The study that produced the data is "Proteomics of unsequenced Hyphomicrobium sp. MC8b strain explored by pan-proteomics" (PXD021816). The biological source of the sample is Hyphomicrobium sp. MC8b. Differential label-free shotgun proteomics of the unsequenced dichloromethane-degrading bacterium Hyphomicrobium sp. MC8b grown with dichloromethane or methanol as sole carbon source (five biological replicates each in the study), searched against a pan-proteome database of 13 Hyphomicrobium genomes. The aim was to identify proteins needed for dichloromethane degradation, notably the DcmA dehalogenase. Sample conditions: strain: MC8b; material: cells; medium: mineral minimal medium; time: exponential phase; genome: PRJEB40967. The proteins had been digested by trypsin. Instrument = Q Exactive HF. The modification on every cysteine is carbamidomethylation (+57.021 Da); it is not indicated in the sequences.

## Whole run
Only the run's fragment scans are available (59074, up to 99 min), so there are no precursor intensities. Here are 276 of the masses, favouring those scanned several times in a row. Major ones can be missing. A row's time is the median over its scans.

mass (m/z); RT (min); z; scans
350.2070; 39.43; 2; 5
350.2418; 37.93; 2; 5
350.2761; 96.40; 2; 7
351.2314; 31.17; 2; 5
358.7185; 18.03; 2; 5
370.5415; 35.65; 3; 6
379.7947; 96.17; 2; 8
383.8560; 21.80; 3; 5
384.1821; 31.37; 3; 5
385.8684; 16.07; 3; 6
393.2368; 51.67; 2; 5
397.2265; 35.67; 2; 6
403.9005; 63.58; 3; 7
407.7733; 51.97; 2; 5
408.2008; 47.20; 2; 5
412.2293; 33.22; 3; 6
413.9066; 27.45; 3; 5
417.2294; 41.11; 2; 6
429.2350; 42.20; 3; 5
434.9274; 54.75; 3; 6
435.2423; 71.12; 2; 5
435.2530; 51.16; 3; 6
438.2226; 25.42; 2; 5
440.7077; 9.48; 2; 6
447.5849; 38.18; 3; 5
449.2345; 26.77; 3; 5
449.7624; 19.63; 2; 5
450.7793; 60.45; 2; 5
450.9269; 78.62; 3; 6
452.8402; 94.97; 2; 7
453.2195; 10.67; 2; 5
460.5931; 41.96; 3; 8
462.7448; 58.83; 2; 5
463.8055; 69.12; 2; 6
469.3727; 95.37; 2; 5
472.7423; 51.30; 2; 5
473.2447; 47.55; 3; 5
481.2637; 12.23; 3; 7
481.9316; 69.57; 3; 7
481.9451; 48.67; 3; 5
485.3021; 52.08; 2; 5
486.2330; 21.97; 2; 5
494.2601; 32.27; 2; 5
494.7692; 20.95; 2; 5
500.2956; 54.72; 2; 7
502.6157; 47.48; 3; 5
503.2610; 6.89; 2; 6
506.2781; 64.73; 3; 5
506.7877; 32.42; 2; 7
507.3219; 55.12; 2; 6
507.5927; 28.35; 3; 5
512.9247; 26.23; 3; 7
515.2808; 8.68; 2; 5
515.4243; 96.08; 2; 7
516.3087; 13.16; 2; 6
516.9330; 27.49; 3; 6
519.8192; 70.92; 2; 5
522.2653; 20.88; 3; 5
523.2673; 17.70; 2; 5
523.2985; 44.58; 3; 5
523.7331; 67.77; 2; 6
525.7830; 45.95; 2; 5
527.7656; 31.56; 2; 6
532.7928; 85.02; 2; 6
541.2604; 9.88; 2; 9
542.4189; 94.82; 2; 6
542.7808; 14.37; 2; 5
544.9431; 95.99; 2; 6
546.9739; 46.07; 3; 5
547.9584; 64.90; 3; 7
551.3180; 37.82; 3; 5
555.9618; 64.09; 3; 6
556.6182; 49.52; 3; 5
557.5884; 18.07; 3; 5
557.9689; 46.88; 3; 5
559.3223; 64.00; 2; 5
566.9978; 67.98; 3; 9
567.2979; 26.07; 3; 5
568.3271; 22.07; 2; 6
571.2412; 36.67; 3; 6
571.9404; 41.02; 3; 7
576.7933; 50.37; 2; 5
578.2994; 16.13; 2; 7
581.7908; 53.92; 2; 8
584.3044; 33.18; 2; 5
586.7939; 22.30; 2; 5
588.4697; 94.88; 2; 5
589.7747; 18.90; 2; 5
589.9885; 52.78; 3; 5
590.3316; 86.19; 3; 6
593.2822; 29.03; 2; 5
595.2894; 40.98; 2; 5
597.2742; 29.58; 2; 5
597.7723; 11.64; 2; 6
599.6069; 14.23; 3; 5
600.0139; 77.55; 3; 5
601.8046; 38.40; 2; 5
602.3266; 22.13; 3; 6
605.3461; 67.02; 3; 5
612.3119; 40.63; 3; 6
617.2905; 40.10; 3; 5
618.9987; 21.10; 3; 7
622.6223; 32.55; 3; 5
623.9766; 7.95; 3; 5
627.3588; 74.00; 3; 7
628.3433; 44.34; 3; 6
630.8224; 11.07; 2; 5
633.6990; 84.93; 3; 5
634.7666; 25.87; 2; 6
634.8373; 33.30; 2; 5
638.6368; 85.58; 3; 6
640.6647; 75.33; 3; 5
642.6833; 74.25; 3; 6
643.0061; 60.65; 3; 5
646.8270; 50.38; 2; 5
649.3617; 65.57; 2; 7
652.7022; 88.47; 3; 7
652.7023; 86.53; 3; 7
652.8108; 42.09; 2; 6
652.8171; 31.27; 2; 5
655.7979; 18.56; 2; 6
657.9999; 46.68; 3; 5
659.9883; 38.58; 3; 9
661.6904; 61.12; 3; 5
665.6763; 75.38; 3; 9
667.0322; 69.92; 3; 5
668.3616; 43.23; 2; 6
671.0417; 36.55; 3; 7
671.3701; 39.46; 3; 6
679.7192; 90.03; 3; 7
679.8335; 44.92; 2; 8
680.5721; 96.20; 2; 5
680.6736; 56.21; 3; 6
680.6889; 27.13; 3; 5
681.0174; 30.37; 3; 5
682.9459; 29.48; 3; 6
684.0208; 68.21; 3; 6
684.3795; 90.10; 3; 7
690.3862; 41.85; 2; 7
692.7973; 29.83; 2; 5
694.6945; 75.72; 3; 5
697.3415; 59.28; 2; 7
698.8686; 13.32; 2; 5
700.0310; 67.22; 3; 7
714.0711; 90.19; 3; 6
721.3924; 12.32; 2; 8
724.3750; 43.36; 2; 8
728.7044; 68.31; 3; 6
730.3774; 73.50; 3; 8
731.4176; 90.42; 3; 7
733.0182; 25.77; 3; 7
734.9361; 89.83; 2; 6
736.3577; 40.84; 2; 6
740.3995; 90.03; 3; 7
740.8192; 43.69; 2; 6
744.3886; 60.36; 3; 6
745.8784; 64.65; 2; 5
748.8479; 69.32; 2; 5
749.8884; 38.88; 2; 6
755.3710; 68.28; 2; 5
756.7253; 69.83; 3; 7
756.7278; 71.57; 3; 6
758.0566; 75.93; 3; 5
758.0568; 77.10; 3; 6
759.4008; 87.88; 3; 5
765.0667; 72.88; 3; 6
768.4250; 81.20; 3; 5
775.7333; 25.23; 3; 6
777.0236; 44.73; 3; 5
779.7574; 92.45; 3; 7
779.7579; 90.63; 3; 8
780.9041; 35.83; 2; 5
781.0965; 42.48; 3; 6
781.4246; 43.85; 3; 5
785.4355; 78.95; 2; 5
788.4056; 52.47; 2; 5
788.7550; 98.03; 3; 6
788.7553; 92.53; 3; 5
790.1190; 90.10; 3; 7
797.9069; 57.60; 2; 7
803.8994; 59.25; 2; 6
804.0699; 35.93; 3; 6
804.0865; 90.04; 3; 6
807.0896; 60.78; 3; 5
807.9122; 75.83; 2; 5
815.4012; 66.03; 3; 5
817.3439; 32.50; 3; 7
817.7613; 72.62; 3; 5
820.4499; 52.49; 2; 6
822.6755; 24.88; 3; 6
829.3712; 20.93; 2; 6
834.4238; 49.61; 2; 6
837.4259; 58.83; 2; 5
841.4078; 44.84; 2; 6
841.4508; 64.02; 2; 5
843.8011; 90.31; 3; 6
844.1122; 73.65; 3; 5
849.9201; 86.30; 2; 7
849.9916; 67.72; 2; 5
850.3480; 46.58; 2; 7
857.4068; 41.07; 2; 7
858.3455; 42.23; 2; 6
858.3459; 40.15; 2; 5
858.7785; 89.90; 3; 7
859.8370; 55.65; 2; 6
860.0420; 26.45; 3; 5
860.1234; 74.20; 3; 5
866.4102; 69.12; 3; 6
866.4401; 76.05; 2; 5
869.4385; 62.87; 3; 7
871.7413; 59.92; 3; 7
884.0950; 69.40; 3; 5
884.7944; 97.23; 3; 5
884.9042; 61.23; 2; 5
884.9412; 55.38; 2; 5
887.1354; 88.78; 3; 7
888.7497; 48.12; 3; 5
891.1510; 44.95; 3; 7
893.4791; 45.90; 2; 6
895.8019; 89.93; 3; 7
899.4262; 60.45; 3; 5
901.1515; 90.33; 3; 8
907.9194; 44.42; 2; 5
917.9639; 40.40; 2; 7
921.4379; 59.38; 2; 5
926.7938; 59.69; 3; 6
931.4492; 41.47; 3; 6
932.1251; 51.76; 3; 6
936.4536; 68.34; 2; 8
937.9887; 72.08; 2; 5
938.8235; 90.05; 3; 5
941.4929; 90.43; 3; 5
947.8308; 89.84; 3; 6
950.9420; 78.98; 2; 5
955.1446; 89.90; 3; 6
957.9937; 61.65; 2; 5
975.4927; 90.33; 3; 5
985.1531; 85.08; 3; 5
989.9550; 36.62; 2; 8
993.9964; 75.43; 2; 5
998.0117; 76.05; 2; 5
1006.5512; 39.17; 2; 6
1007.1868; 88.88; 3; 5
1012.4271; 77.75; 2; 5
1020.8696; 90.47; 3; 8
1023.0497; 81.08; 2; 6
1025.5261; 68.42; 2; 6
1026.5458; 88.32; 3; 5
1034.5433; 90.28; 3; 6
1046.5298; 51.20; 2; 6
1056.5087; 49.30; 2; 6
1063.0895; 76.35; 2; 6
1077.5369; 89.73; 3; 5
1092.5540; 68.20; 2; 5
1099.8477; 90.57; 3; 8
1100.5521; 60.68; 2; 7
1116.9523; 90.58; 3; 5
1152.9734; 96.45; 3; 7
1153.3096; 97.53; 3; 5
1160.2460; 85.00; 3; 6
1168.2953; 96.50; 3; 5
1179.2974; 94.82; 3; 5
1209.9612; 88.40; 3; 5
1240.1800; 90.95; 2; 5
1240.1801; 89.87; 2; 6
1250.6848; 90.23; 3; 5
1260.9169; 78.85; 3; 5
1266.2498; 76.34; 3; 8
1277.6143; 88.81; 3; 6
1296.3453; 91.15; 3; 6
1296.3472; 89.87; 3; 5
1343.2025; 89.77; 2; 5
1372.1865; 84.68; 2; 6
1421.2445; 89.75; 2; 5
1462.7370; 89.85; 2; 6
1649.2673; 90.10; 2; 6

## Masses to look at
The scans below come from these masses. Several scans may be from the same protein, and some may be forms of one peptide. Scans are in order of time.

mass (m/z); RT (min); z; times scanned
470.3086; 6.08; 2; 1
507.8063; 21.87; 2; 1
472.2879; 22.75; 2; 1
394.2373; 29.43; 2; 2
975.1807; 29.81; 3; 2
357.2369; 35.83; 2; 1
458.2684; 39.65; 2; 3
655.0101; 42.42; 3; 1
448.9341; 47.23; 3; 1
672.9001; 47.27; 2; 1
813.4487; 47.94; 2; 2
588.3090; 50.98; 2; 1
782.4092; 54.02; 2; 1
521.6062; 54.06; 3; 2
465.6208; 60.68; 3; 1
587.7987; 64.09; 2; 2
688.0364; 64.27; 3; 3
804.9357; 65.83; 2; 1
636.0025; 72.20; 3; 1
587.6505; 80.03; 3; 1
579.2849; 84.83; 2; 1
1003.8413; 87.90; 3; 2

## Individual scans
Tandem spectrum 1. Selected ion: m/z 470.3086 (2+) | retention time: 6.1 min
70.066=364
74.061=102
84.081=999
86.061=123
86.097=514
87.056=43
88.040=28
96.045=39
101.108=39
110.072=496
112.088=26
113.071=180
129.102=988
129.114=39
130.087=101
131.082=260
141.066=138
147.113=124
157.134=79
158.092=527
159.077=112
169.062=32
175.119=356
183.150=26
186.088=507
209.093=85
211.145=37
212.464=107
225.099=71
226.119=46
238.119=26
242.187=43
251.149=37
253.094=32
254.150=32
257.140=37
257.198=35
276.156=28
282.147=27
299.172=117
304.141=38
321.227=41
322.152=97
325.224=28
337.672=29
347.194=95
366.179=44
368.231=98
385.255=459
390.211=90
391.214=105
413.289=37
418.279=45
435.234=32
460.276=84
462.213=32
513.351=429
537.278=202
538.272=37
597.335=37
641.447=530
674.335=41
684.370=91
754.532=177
Identified fragments: -
Match: unknown

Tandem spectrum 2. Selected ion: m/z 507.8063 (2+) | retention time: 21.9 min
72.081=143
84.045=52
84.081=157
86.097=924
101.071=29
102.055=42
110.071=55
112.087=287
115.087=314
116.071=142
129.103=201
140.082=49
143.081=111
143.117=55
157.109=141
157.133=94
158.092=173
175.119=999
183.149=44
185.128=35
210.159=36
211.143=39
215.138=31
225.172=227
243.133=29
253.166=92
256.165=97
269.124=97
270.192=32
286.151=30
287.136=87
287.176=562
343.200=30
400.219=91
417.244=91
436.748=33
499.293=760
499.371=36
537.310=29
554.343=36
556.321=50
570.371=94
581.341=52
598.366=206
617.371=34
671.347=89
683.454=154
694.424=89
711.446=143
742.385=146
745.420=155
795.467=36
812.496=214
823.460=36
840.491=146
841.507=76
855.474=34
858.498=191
Identified fragments:
mz,ion
175.12,y1 +R
417.24,y3 +LE
617.37,y5 +TV
745.42,y6 +Q
858.50,y7 +L
270.19,b2 +RL
499.29,b4 +QT
598.37,b5 +V
711.45,b6 +L
840.49,b7 +E
157.11,y1-H2O
158.09,y1-NH3
286.15,y2-H2O
287.14,y2-NH3
400.22,y3-NH3
253.17,b2-NH3
581.34,b5-NH3
694.42,b6-NH3
823.46,b7-NH3
570.37,a5
683.45,a6
812.50,a7
215.14,internal LE-CO
243.13,internal LE
72.08,Imm-V
84.05,Imm-E-H2O
86.10,Imm-L/I
101.07,Imm-Q
102.06,Imm-E
112.09,Imm-R-NH3
Match: RLQTVLER (99%)

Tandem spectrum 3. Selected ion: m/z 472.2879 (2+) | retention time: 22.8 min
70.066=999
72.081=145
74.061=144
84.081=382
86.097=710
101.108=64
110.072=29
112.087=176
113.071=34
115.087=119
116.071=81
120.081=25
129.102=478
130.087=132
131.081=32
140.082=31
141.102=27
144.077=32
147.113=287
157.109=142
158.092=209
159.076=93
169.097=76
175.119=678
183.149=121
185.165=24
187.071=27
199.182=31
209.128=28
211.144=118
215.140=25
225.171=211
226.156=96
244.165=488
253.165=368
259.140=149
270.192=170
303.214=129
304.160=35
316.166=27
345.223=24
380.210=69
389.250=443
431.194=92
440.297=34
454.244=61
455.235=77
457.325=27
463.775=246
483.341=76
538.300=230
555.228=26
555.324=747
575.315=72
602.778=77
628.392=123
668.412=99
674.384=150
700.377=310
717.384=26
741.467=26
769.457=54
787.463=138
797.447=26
Identified fragments:
mz,ion
175.12,y1 +R
389.25,y3 +IT
575.32,y5 +AD
674.38,y6 +V
787.46,y7 +L
270.19,b2 +RL
440.30,b4 +VA
555.32,b5 +D
668.41,b6 +I
769.46,b7 +T
157.11,y1-H2O
158.09,y1-NH3
259.14,y2-NH3
253.17,b2-NH3
538.30,b5-NH3
463.78,prec-NH3 2+
159.08,internal AD-CO
187.07,internal AD
215.14,internal IT
72.08,Imm-V
74.06,Imm-T
86.10,Imm-L/I
112.09,Imm-R-NH3
Match: RLVADITR (99%)

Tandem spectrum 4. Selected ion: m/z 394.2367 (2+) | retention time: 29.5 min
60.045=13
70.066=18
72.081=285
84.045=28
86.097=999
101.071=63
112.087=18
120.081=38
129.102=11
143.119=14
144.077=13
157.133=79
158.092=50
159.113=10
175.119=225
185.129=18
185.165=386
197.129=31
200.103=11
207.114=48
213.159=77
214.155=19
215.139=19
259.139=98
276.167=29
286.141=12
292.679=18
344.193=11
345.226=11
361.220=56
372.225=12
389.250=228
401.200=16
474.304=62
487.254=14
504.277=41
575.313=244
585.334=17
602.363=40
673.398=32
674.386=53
Compared with scan 3, the neutral mass is about 156.10 Da lighter. Shared peaks include scan 3's y1, y3, y5 and y6.
Identified fragments:
mz,ion
175.12,y1 +R
276.17,y2 +T
389.25,y3 +I
504.28,y4 +D
575.31,y5 +A
674.39,y6 +V
213.16,b2 +LV
158.09,y1-NH3
259.14,y2-NH3
372.23,y3-NH3
487.25,y4-NH3
185.17,a2
197.13,internal IT-H2O
215.14,internal IT
286.14,internal VAD
401.20,internal ADIT
72.08,Imm-V
86.10,Imm-L/I
112.09,Imm-R-NH3
Match: LVADITR (70%); else VLADITR (25%)
The evidence is split between these peptides.

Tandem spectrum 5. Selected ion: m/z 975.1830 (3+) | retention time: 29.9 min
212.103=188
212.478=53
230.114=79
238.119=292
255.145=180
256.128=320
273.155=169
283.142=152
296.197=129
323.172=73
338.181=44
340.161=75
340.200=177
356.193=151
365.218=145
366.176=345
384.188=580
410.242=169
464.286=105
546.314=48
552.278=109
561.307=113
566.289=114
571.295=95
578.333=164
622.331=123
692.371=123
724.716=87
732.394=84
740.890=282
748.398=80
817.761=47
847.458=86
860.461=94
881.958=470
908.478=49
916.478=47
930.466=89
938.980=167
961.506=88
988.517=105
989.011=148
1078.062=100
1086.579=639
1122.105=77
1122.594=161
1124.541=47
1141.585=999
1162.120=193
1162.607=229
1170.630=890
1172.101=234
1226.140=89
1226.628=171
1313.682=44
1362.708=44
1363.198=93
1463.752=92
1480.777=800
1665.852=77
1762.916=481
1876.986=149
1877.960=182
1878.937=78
Identified fragments: -
Match: not identified

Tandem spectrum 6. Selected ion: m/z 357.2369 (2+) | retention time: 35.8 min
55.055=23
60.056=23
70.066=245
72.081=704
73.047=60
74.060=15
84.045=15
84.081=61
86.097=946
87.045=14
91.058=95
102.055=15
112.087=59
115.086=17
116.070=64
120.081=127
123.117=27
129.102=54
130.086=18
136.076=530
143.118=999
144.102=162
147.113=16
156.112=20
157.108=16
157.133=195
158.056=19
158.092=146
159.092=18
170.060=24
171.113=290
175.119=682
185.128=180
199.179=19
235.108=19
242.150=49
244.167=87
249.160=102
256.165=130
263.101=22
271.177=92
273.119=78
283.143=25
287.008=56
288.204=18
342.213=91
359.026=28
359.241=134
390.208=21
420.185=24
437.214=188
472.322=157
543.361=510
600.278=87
Identified fragments:
mz,ion
175.12,y1 +R
288.20,y2 +L
359.24,y3 +A
472.32,y4 +I
543.36,y5 +A
171.11,b2 +AV
242.15,b3 +A
157.11,y1-H2O
158.09,y1-NH3
271.18,y2-NH3
342.21,y3-NH3
143.12,a2
157.13,internal AI-CO
185.13,internal AI
256.17,internal AIA
72.08,Imm-V
86.10,Imm-L/I
112.09,Imm-R-NH3
Match: AVAIALR (80%)

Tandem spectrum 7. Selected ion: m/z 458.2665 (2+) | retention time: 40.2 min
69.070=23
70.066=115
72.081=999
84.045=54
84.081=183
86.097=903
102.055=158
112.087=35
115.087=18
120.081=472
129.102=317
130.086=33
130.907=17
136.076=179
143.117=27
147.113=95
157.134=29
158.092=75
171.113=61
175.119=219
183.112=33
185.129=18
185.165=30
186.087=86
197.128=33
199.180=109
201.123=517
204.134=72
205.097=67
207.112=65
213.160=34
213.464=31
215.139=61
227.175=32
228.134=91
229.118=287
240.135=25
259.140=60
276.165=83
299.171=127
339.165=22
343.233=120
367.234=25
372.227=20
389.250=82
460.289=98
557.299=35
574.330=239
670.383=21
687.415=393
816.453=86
Identified fragments:
mz,ion
175.12,y1 +R
276.17,y2 +T
389.25,y3 +L
460.29,y4 +A
574.33,y5 +N
687.42,y6 +L
816.45,y7 +E
229.12,b2 +VE
158.09,y1-NH3
259.14,y2-NH3
372.23,y3-NH3
557.30,y5-NH3
670.38,y6-NH3
201.12,a2
157.13,internal AL-CO
185.13,internal AL
186.09,internal NA
197.13,internal LT-H2O
215.14,internal LT
228.13,internal LN
299.17,internal LNA
72.08,Imm-V
84.05,Imm-E-H2O
86.10,Imm-L/I
102.06,Imm-E
112.09,Imm-R-NH3
Match: VELNALTR (99%)

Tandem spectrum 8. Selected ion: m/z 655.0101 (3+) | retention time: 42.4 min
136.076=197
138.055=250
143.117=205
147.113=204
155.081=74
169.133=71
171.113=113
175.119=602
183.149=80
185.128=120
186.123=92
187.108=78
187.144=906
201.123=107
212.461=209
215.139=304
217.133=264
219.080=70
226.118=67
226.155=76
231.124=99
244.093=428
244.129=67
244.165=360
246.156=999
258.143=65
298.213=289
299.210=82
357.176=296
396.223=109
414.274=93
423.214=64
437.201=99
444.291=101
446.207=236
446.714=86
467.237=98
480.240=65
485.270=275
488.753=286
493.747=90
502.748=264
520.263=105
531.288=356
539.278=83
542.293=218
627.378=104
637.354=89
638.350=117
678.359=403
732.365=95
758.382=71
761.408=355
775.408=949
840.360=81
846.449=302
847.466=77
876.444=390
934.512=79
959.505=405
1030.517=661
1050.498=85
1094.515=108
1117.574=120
Identified fragments:
mz,ion
175.12,y1 +R
246.16,y2 +A
531.29,y5 +GLD
678.36,y6 +F
775.41,y7 +P
846.45,y8 +A
446.21,b9 2+
502.75,b10 2+ +L
1117.57,b11 +L
758.38,y7-NH3
520.26,b6-H2O
437.20,b9-H2O 2+
493.75,b10-H2O 2+
298.21,internal LLA
357.18,internal GLDA
Match: AGGSKHHSELLAPFGLDAR (90%)

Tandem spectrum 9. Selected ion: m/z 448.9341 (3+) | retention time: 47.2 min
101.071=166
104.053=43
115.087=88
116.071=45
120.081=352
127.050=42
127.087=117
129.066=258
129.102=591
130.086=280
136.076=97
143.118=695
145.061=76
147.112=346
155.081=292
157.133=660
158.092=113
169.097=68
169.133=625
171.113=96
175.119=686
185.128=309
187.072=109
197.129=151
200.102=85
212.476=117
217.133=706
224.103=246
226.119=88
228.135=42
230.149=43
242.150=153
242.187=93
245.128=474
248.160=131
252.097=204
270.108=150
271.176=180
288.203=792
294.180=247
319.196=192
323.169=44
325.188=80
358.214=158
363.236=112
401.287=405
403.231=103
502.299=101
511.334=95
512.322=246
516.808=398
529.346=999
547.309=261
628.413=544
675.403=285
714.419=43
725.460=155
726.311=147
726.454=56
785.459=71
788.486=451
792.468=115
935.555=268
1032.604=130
Identified fragments:
mz,ion
147.11,y1 +K
248.16,y2 +T
319.20,y3 +A
547.31,y5 +VE
675.40,y6 +K
788.49,y7 +L
935.56,y8 +F
1032.60,y9 +P
516.81,y9 2+
185.13,b2 +LA
242.15,b3 +G
129.10,y1-H2O
130.09,y1-NH3
230.15,y2-H2O
116.07,y2-NH3 2+
157.13,a2
200.10,internal AGA
226.12,internal GAP
358.21,internal PFL
714.42,internal PFLKVE
120.08,Imm-F
Match: LAGAPFLKVEATK (99%)

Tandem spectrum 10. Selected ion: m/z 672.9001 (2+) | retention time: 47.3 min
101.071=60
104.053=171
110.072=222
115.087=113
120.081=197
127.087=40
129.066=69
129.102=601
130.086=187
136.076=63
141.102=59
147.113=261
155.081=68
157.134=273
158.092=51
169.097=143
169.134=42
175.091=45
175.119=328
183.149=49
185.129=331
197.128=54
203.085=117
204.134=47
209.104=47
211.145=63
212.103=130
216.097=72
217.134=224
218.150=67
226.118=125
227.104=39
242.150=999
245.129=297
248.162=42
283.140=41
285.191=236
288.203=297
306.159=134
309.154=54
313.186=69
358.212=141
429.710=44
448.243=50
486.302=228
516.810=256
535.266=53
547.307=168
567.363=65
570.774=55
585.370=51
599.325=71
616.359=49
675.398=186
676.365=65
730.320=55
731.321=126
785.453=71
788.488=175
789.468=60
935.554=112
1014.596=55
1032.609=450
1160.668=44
The same neutral mass as scan 9, at another charge and at about the same time. The peaks in common include that scan's y1, y2, y5, y6, y7, y8, y9 and y9 2+.
Identified fragments:
mz,ion
147.11,y1 +K
248.16,y2 +T
448.24,y4 +EA
547.31,y5 +V
675.40,y6 +K
788.49,y7 +L
935.55,y8 +F
1032.61,y9 +P
516.81,y9 2+
1160.67,y11 +GA
616.36,y12 2+ +A
185.13,b2 +LA
242.15,b3 +G
313.19,b4 +A
129.10,y1-H2O
130.09,y1-NH3
1014.60,y9-H2O
157.13,a2
285.19,a4
101.07,internal AG-CO
129.07,internal AG
141.10,internal AP-CO
169.10,internal AP
217.13,internal PF-CO
226.12,internal GAP
245.13,internal PF
358.21,internal PFL
120.08,Imm-F
Match: LAGAPFLKVEATK (99%)

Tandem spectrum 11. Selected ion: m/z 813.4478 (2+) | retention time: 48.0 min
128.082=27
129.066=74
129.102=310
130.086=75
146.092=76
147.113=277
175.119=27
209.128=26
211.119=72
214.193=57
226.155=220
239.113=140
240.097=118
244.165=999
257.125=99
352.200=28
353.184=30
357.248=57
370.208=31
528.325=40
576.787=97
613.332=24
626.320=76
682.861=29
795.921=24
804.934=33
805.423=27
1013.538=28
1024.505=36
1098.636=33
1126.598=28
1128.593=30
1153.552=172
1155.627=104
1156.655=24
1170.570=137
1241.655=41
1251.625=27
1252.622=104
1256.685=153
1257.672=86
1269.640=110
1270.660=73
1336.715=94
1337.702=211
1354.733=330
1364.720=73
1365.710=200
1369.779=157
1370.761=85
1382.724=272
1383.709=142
Identified fragments:
mz,ion
147.11,y1 +K
244.17,y2 +P
357.25,y3 +L
1155.63,y10
1256.69,y11 +T
1369.78,y12 +L
257.13,b2 +QQ
370.21,b3 +L
1170.57,b10
1269.64,b11 +V
1382.72,b12 +L
129.10,y1-H2O
130.09,y1-NH3
226.16,y2-H2O
239.11,b2-H2O
240.10,b2-NH3
352.20,b3-H2O
353.18,b3-NH3
1024.51,b9-NH3
1153.55,b10-NH3
576.79,b10-H2O 2+
1251.63,b11-H2O
1252.62,b11-NH3
626.32,b11-H2O 2+
1364.72,b12-H2O
1365.71,b12-NH3
682.86,b12-H2O 2+
1354.73,a12
804.93,prec-NH3 2+
Match: QQLTGELRDEVLPK (99%)

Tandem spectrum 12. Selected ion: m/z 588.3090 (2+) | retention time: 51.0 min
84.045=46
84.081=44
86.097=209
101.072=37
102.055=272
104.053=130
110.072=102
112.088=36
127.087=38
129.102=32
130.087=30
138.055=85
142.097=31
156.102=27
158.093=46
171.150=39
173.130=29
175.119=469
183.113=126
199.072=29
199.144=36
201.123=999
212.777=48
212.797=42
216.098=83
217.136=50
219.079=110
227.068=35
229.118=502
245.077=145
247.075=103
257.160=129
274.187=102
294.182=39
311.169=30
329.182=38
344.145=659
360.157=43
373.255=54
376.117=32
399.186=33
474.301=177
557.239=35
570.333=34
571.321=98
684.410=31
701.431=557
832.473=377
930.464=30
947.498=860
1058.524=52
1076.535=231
Identified fragments:
mz,ion
175.12,y1 +R
274.19,y2 +V
373.26,y3 +V
474.30,y4 +T
701.43,y6 +LN
832.47,y7 +M
947.50,y8 +D
1076.54,y9 +E
229.12,b2 +VE
344.15,b3 +D
158.09,y1-NH3
257.16,y2-NH3
570.33,y5-H2O
571.32,y5-NH3
684.41,y6-NH3
930.46,y8-NH3
1058.52,y9-H2O
201.12,a2
171.15,internal VV-CO
199.14,internal VV
216.10,internal NT
219.08,internal DM-CO
227.07,internal ED-H2O
245.08,internal ED
247.08,internal DM
311.17,internal LNT-H2O
329.18,internal LNT
360.16,internal DML
376.12,internal EDM
84.05,Imm-E-H2O
86.10,Imm-L/I
102.06,Imm-E
104.05,Imm-M
112.09,Imm-R-NH3
Match: VEDMLNTVVR (99%)

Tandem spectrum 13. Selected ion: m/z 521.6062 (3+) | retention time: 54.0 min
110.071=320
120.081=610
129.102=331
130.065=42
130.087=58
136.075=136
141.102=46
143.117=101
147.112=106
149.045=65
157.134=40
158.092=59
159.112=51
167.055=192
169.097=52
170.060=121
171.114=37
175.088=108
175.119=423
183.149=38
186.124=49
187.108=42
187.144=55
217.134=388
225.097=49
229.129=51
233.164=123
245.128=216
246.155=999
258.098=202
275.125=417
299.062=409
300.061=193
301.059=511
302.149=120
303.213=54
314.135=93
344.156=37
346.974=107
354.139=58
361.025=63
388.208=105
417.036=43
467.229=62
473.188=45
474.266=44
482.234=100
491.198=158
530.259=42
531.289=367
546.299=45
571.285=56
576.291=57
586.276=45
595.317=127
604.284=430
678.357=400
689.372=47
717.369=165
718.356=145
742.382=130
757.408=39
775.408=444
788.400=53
Against scan 8, this peptide measures about 400.21 Da lighter. The peaks in common include scan 8's y1, y2, y5, y6 and y7. Moved by the same mass: scan 8's b11 to 717.37 (b6 here).
Identified fragments:
mz,ion
175.12,y1 +R
246.16,y2 +A
474.27,y4 +LD
531.29,y5 +G
678.36,y6 +F
775.41,y7 +P
388.21,y7 2+
275.13,b2 +HH
491.20,b4 +SE
604.28,b5 +L
717.37,b6 +L
788.40,b7 +A
158.09,y1-NH3
229.13,y2-NH3
344.16,y3-NH3
473.19,b4-H2O
586.28,b5-H2O
576.29,a5
689.37,a6
141.10,internal AP-CO
143.12,internal GL-CO
169.10,internal AP
171.11,internal GL
217.13,internal PF-CO
225.10,internal HS
245.13,internal PF
302.15,internal PFG
354.14,internal HSE
530.26,internal PFGLD
110.07,Imm-H
120.08,Imm-F
Match: HHSELLAPFGLDAR (99%)

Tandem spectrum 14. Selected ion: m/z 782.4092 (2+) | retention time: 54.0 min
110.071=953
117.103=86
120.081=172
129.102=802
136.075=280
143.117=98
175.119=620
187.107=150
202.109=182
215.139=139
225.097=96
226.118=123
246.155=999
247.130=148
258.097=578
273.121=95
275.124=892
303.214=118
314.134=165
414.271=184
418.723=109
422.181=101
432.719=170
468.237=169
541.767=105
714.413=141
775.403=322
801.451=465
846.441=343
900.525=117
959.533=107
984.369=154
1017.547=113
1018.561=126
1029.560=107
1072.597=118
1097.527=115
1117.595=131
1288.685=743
Identified fragments:
mz,ion
175.12,y1 +R
246.16,y2 +A
775.40,y7
846.44,y8 +A
959.53,y9 +L
1072.60,y10 +L
1288.69,y12 +SE
275.12,b2 +HH
247.13,a2
225.10,internal HS
110.07,Imm-H
120.08,Imm-F
Match: HHSELLAPFGLDAR selected as M+1 (99%)

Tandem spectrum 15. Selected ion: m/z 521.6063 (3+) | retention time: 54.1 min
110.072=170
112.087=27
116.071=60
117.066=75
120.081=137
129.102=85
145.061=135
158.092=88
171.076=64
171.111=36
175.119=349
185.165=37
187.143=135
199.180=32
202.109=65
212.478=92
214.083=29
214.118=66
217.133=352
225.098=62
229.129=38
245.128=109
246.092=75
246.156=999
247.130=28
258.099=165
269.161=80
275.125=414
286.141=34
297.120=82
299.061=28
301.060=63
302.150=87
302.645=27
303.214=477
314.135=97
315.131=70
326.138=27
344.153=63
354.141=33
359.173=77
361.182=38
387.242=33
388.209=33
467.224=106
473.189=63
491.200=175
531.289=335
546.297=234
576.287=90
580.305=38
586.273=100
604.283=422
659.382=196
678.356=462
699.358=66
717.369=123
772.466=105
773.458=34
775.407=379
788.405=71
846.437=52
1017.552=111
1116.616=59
The same precursor as scan 13 and at about the same time. Recurring here: scan 13's b6, b7, y1, y2, y5, y6, y7 and y7 2+.
Identified fragments:
mz,ion
175.12,y1 +R
246.16,y2 +A
361.18,y3 +D
531.29,y5 +GL
678.36,y6 +F
775.41,y7 +P
388.21,y7 2+
846.44,y8 +A
275.13,b2 +HH
491.20,b4 +SE
604.28,b5 +L
302.65,b5 2+
717.37,b6 +L
788.41,b7 +A
158.09,y1-NH3
229.13,y2-NH3
473.19,b4-H2O
586.27,b5-H2O
699.36,b6-H2O
247.13,a2
576.29,a5
171.11,internal GL
217.13,internal PF-CO
225.10,internal HS
245.13,internal PF
286.14,internal GLD
302.15,internal PFG
354.14,internal HSE
467.22,internal HSEL
110.07,Imm-H
112.09,Imm-R-NH3
120.08,Imm-F
Match: HHSELLAPFGLDAR (99%)

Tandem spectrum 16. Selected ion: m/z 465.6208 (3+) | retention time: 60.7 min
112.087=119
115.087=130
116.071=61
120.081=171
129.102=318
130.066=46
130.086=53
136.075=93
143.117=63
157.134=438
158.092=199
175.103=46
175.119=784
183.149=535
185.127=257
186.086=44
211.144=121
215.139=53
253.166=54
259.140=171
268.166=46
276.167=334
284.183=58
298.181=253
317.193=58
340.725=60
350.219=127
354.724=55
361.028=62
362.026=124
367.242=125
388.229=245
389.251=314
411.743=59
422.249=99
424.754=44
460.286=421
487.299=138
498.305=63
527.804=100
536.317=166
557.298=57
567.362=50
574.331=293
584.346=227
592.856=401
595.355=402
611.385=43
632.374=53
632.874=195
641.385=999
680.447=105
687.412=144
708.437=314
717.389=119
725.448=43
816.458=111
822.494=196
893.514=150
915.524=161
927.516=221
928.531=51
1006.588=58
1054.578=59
Relative to scan 7, the neutral mass is about 479.32 Da heavier. The peaks in common include scan 7's y1, y2, y3, y4, y5, y6 and y7. Shifted by that mass: scan 7's b2 to 708.44 (b6 here).
Identified fragments:
mz,ion
175.12,y1 +R
276.17,y2 +T
389.25,y3 +L
460.29,y4 +A
574.33,y5 +N
687.41,y6 +L
816.46,y7 +E
915.52,y8 +V
536.32,y9 2+ +R
592.86,y10 2+ +I
641.39,y11 2+ +P
211.14,b2 +LP
708.44,b6
354.72,b6 2+
158.09,y1-NH3
259.14,y2-NH3
557.30,y5-NH3
527.80,y9-NH3 2+
584.35,y10-NH3 2+
632.37,y11-H2O 2+
632.87,y11-NH3 2+
183.15,a2
680.45,a6
157.13,internal AL-CO
185.13,internal AL
186.09,internal NA
215.14,internal LT
498.31,internal IRVE
595.36,internal PIRVE
112.09,Imm-R-NH3
Match: LPIRVELNALTR (99%)

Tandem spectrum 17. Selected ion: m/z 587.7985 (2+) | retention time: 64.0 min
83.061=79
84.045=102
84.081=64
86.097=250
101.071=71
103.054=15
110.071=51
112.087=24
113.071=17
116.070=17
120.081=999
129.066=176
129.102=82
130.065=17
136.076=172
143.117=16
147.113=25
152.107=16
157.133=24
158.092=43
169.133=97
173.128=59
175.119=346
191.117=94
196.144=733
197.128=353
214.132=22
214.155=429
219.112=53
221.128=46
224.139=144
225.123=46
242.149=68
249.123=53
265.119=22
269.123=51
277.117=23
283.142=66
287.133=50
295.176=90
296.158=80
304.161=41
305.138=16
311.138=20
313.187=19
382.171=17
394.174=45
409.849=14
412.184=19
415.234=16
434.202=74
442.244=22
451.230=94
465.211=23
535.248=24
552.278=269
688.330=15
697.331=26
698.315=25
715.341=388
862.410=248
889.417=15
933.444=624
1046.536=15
Identified fragments:
mz,ion
175.12,y1 +R
304.16,y2 +E
451.23,y3 +F
552.28,y4 +T
715.34,y5 +Y
862.41,y6 +F
933.44,y7 +A
1046.54,y8 +I
242.15,b2 +QI
313.19,b3 +A
158.09,y1-NH3
287.13,y2-NH3
434.20,y3-NH3
535.25,y4-NH3
697.33,y5-H2O
698.32,y5-NH3
224.14,b2-H2O
225.12,b2-NH3
295.18,b3-H2O
296.16,b3-NH3
442.24,b4-H2O
101.07,a1
214.16,a2
191.12,internal AF-CO
219.11,internal AF
221.13,internal TF-CO
249.12,internal TF
265.12,internal YT
277.12,internal FE
283.14,internal FY-CO
311.14,internal FY
394.17,internal FYT-H2O
412.18,internal FYT
84.05,Imm-E-H2O
86.10,Imm-L/I
112.09,Imm-R-NH3
120.08,Imm-F
136.08,Imm-Y
Match: QIAFYTFER (99%)

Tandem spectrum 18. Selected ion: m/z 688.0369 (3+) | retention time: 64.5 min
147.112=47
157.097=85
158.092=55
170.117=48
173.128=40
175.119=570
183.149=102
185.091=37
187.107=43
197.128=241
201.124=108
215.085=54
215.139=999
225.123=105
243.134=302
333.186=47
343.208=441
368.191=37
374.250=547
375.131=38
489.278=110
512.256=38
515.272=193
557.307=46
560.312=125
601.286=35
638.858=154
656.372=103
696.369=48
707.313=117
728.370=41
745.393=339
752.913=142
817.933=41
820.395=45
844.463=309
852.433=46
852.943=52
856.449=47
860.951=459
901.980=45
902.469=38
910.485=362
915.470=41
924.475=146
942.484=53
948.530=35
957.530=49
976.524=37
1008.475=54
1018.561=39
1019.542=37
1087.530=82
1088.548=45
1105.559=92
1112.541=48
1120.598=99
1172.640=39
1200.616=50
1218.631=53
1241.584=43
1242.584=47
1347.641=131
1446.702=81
Identified fragments:
mz,ion
175.12,y1 +R
374.25,y3 +AK
489.28,y4 +D
560.31,y5 +A
745.39,y7 +GQ
844.46,y8 +V
1120.60,y10 +YI
638.86,y11 2+ +R
696.37,y12 2+ +D
752.91,y13 2+ +L
860.95,y15 2+ +SE
910.49,y16 2+ +V
243.13,b2 +EI
942.48,b8
1105.56,b9 +Y
1218.63,b10 +I
158.09,y1-NH3
728.37,y7-NH3
852.43,y15-NH3 2+
901.98,y16-NH3 2+
225.12,b2-H2O
924.48,b8-H2O
1087.53,b9-H2O
1200.62,b10-H2O
215.14,a2
157.10,internal VG
187.11,internal VS
Match: EIVSELDRYIVGQADAKR (99%)

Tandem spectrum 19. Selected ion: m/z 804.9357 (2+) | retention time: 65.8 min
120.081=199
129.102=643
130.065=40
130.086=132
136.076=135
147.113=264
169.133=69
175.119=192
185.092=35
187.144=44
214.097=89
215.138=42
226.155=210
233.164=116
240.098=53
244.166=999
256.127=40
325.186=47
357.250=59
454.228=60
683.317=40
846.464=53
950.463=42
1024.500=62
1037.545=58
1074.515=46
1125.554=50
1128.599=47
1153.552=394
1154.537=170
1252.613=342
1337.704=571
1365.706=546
Relative to scan 11, the neutral mass is about 17.02 Da lighter. Recurring here: scan 11's y1, y2 and y3. Shifted by that mass: scan 11's b2 to 240.10, b10 to 1153.55, b11 to 1252.61, b12 to 1365.71.
Identified fragments:
mz,ion
147.11,y1 +K
244.17,y2 +P
357.25,y3 +L
240.10,b2 +[Gln->pyro-Glu]-QQ
454.23,b4 +LT
1024.50,b9
1153.55,b10 +E
1252.61,b11 +V
1365.71,b12 +L
129.10,y1-H2O
130.09,y1-NH3
226.16,y2-H2O
325.19,a3
1125.55,a10
1337.70,a12
187.14,internal LT-CO
215.14,internal LT
Match: [Gln->pyro-Glu]-QQLTGELRDEVLPK (99%)

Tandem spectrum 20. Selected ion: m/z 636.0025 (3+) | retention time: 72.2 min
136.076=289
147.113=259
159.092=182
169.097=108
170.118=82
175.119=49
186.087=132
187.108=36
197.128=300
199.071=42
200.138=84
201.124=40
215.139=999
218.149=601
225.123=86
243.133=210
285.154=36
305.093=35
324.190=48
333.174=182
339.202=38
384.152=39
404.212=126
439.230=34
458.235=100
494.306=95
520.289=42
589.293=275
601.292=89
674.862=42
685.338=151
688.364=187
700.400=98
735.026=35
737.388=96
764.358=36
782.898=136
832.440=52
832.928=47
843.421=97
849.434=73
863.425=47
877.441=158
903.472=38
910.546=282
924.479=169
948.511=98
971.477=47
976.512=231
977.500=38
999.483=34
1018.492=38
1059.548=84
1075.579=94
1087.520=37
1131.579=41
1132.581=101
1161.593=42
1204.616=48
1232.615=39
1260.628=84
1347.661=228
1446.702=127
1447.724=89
Against scan 18, this peptide measures about 156.10 Da lighter. Shared peaks include that scan's b2. Moved by the same mass: that scan's y3 to 218.15 (y2 here), y4 to 333.17 (y3 here), y5 to 404.21 (y4 here), y7 to 589.29 (y6 here), y8 to 688.36 (y7 here).
Identified fragments:
mz,ion
147.11,y1 +K
218.15,y2 +A
333.17,y3 +D
404.21,y4 +A
589.29,y6 +GQ
688.36,y7 +V
674.86,y12 2+
782.90,y14 2+ +SE
832.44,y15 2+ +V
243.13,b2 +EI
200.14,y2-H2O
201.12,y2-NH3
225.12,b2-H2O
324.19,b3-H2O
924.48,b8-H2O
215.14,a2
169.10,internal VS-H2O
186.09,internal GQ
187.11,internal VS
285.15,internal VGQ
136.08,Imm-Y
Match: EIVSELDRYIVGQADAK (99%)

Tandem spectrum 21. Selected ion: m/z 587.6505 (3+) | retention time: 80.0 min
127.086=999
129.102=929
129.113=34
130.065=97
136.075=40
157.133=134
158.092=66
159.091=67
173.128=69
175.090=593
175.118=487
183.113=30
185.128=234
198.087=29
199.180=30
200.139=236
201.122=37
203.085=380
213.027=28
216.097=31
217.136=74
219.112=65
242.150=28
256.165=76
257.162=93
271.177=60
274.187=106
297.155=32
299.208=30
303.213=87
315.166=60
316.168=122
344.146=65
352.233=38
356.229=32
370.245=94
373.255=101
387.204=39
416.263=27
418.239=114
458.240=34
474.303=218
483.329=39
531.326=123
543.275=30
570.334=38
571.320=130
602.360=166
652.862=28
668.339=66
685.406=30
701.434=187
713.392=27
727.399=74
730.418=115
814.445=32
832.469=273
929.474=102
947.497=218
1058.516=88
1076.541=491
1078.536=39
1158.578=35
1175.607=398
Relative to scan 12, the neutral mass is about 585.33 Da heavier. Recurring here: that scan's y1, y2, y3, y4, y6, y7, y8 and y9. Shifted by that mass: that scan's b2 to 814.45 (b8 here), b3 to 929.47 (b9 here).
Identified fragments:
mz,ion
175.12,y1 +R
274.19,y2 +V
373.26,y3 +V
474.30,y4 +T
701.43,y6 +LN
832.47,y7 +M
947.50,y8 +D
1076.54,y9 +E
1175.61,y10 +V
203.09,b2 +AM
316.17,b3 +L
387.20,b4 +A
685.41,b7 +GK[Methyl]V
814.45,b8 +E
929.47,b9 +D
158.09,y1-NH3
257.16,y2-NH3
356.23,y3-NH3
570.33,y5-H2O
571.32,y5-NH3
1158.58,y10-NH3
175.09,a2
157.13,internal LA-CO
173.13,internal TV-CO
183.11,internal TV-H2O
185.13,internal LA
198.09,internal NT-H2O
200.14,internal GK[Methyl]
201.12,internal TV
216.10,internal NT
242.15,internal LAG
271.18,internal AGK[Methyl]
297.16,internal NTV-H2O
299.21,internal GK[Methyl]V
315.17,internal NTV
344.15,internal VED
370.25,internal AGK[Methyl]V
129.11,Imm-R
Match: AMLAGK[Methyl]VEDMLNTVVR (50%); else AMIAGK[Methyl]VEDMLNTVVR (30%)
Mass alone cannot separate the I and L versions.

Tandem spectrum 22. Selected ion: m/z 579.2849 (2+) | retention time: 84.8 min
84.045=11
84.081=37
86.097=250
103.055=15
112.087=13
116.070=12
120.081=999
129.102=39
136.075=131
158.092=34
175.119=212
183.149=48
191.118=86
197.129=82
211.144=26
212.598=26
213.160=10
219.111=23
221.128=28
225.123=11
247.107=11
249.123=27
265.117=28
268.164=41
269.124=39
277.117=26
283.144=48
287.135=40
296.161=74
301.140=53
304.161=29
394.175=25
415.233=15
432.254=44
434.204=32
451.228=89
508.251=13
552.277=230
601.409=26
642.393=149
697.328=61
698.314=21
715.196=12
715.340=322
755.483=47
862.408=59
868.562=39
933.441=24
Relative to scan 17, the neutral mass is about 17.03 Da lighter. The peaks in common include that scan's y1, y2, y3, y4, y5, y6 and y7. Moved by the same mass: that scan's b2 to 225.12, b3 to 296.16.
Identified fragments:
mz,ion
175.12,y1 +R
304.16,y2 +E
451.23,y3 +F
552.28,y4 +T
715.34,y5 +Y
862.41,y6 +F
933.44,y7 +A
225.12,b2 +[Gln->pyro-Glu]-QI
296.16,b3 +A
158.09,y1-NH3
287.14,y2-NH3
434.20,y3-NH3
697.33,y5-H2O
698.31,y5-NH3
84.05,a1
197.13,a2
268.16,a3
191.12,internal AF-CO
219.11,internal AF
221.13,internal TF-CO
247.11,internal YT-H2O
249.12,internal TF
265.12,internal YT
277.12,internal FE
86.10,Imm-L/I
112.09,Imm-R-NH3
120.08,Imm-F
136.08,Imm-Y
Match: [Gln->pyro-Glu]-QIAFYTFER (99%)

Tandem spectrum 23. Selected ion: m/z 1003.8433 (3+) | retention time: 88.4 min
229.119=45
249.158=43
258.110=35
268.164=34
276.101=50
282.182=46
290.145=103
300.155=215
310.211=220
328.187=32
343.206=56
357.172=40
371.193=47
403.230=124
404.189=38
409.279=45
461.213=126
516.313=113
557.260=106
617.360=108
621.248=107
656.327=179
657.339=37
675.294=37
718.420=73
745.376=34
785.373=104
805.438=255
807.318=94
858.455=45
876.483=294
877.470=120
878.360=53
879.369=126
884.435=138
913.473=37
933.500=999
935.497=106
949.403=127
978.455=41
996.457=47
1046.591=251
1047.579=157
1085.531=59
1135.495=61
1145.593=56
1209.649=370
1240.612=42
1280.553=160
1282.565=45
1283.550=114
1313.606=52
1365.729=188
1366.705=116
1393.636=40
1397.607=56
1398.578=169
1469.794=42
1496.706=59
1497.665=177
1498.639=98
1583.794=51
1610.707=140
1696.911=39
Identified fragments:
mz,ion
290.15,y2 +DR
403.23,y3 +I
516.31,y4 +I
617.36,y5 +T
718.42,y6 +T
805.44,y7 +S
876.48,y8 +A
933.50,y9 +G
1046.59,y10 +L
1209.65,y11 +Y
1365.73,y13 +GV
1583.79,y15 +SM
1696.91,y16 +L
300.16,b3 +AEV
371.19,b4 +A
557.26,b6 +EG
656.33,b7 +V
785.37,b8 +E
884.44,b9 +V
1313.61,b14
858.46,y8-H2O
229.12,internal EV
258.11,internal AEG
276.10,internal SMG
328.19,internal VEV
Match: AEVAEGVEVGEGSVLSMGVYLGASTTIIDR (99%)

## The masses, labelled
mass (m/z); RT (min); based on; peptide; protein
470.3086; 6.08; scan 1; unknown; -
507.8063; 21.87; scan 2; RLQTVLER; hslU
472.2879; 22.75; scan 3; RLVADITR; secB
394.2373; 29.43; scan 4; LVADITR (uncertain); secB, if the peptide is right
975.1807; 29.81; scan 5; unknown; -
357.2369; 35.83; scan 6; AVAIALR (uncertain); hslU, if the peptide is right
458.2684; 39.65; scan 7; VELNALTR; hslU
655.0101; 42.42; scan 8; AGGSKHHSELLAPFGLDAR; Oligoendopeptidase F (A0A1I7MWQ5)
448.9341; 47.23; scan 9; LAGAPFLKVEATK; hslU
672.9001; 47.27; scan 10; LAGAPFLKVEATK; hslU
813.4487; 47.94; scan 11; QQLTGELRDEVLPK; hslU
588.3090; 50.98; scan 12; VEDMLNTVVR; Oligoendopeptidase F (A0A1I7MWQ5)
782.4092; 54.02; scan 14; HHSELLAPFGLDAR selected as M+1; Oligoendopeptidase F (A0A1I7MWQ5)
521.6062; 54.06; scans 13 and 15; HHSELLAPFGLDAR; Oligoendopeptidase F (A0A1I7MWQ5)
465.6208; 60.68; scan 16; LPIRVELNALTR; hslU
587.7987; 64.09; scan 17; QIAFYTFER; Oligoendopeptidase F (A0A1I7MWQ5)
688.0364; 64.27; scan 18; EIVSELDRYIVGQADAKR; hslU
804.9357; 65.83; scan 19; [Gln->pyro-Glu]-QQLTGELRDEVLPK; hslU
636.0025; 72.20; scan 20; EIVSELDRYIVGQADAK; hslU
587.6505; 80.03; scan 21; AMLAGK[Methyl]VEDMLNTVVR (uncertain); Oligoendopeptidase F (A0A1I7MWQ5), if the peptide is right
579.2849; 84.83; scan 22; [Gln->pyro-Glu]-QIAFYTFER; Oligoendopeptidase F (A0A1I7MWQ5)
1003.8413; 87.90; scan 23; AEVAEGVEVGEGSVLSMGVYLGASTTIIDR; -

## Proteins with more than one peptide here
- Scans 2, 7, 9, 10, 11, 16, 18, 19 and 20: 7 peptides of ATP-dependent protease ATPase subunit HslU (hslU, A0A1I7NSZ4, Hyphomicrobium facile). These scans cover residues 8-25, 38-51, 73-85, 317-328 and 385-392 of its 434 residues. Scan 6 may belong here too.
- Scans 8, 12, 13, 14, 15, 17 and 22: 4 peptides of Oligoendopeptidase F (SAMN04488557_0610, A0A1I7MWQ5, Hyphomicrobium facile). These scans cover residues 467-485 and 574-592 of its 615 residues. Scan 21 may belong here too.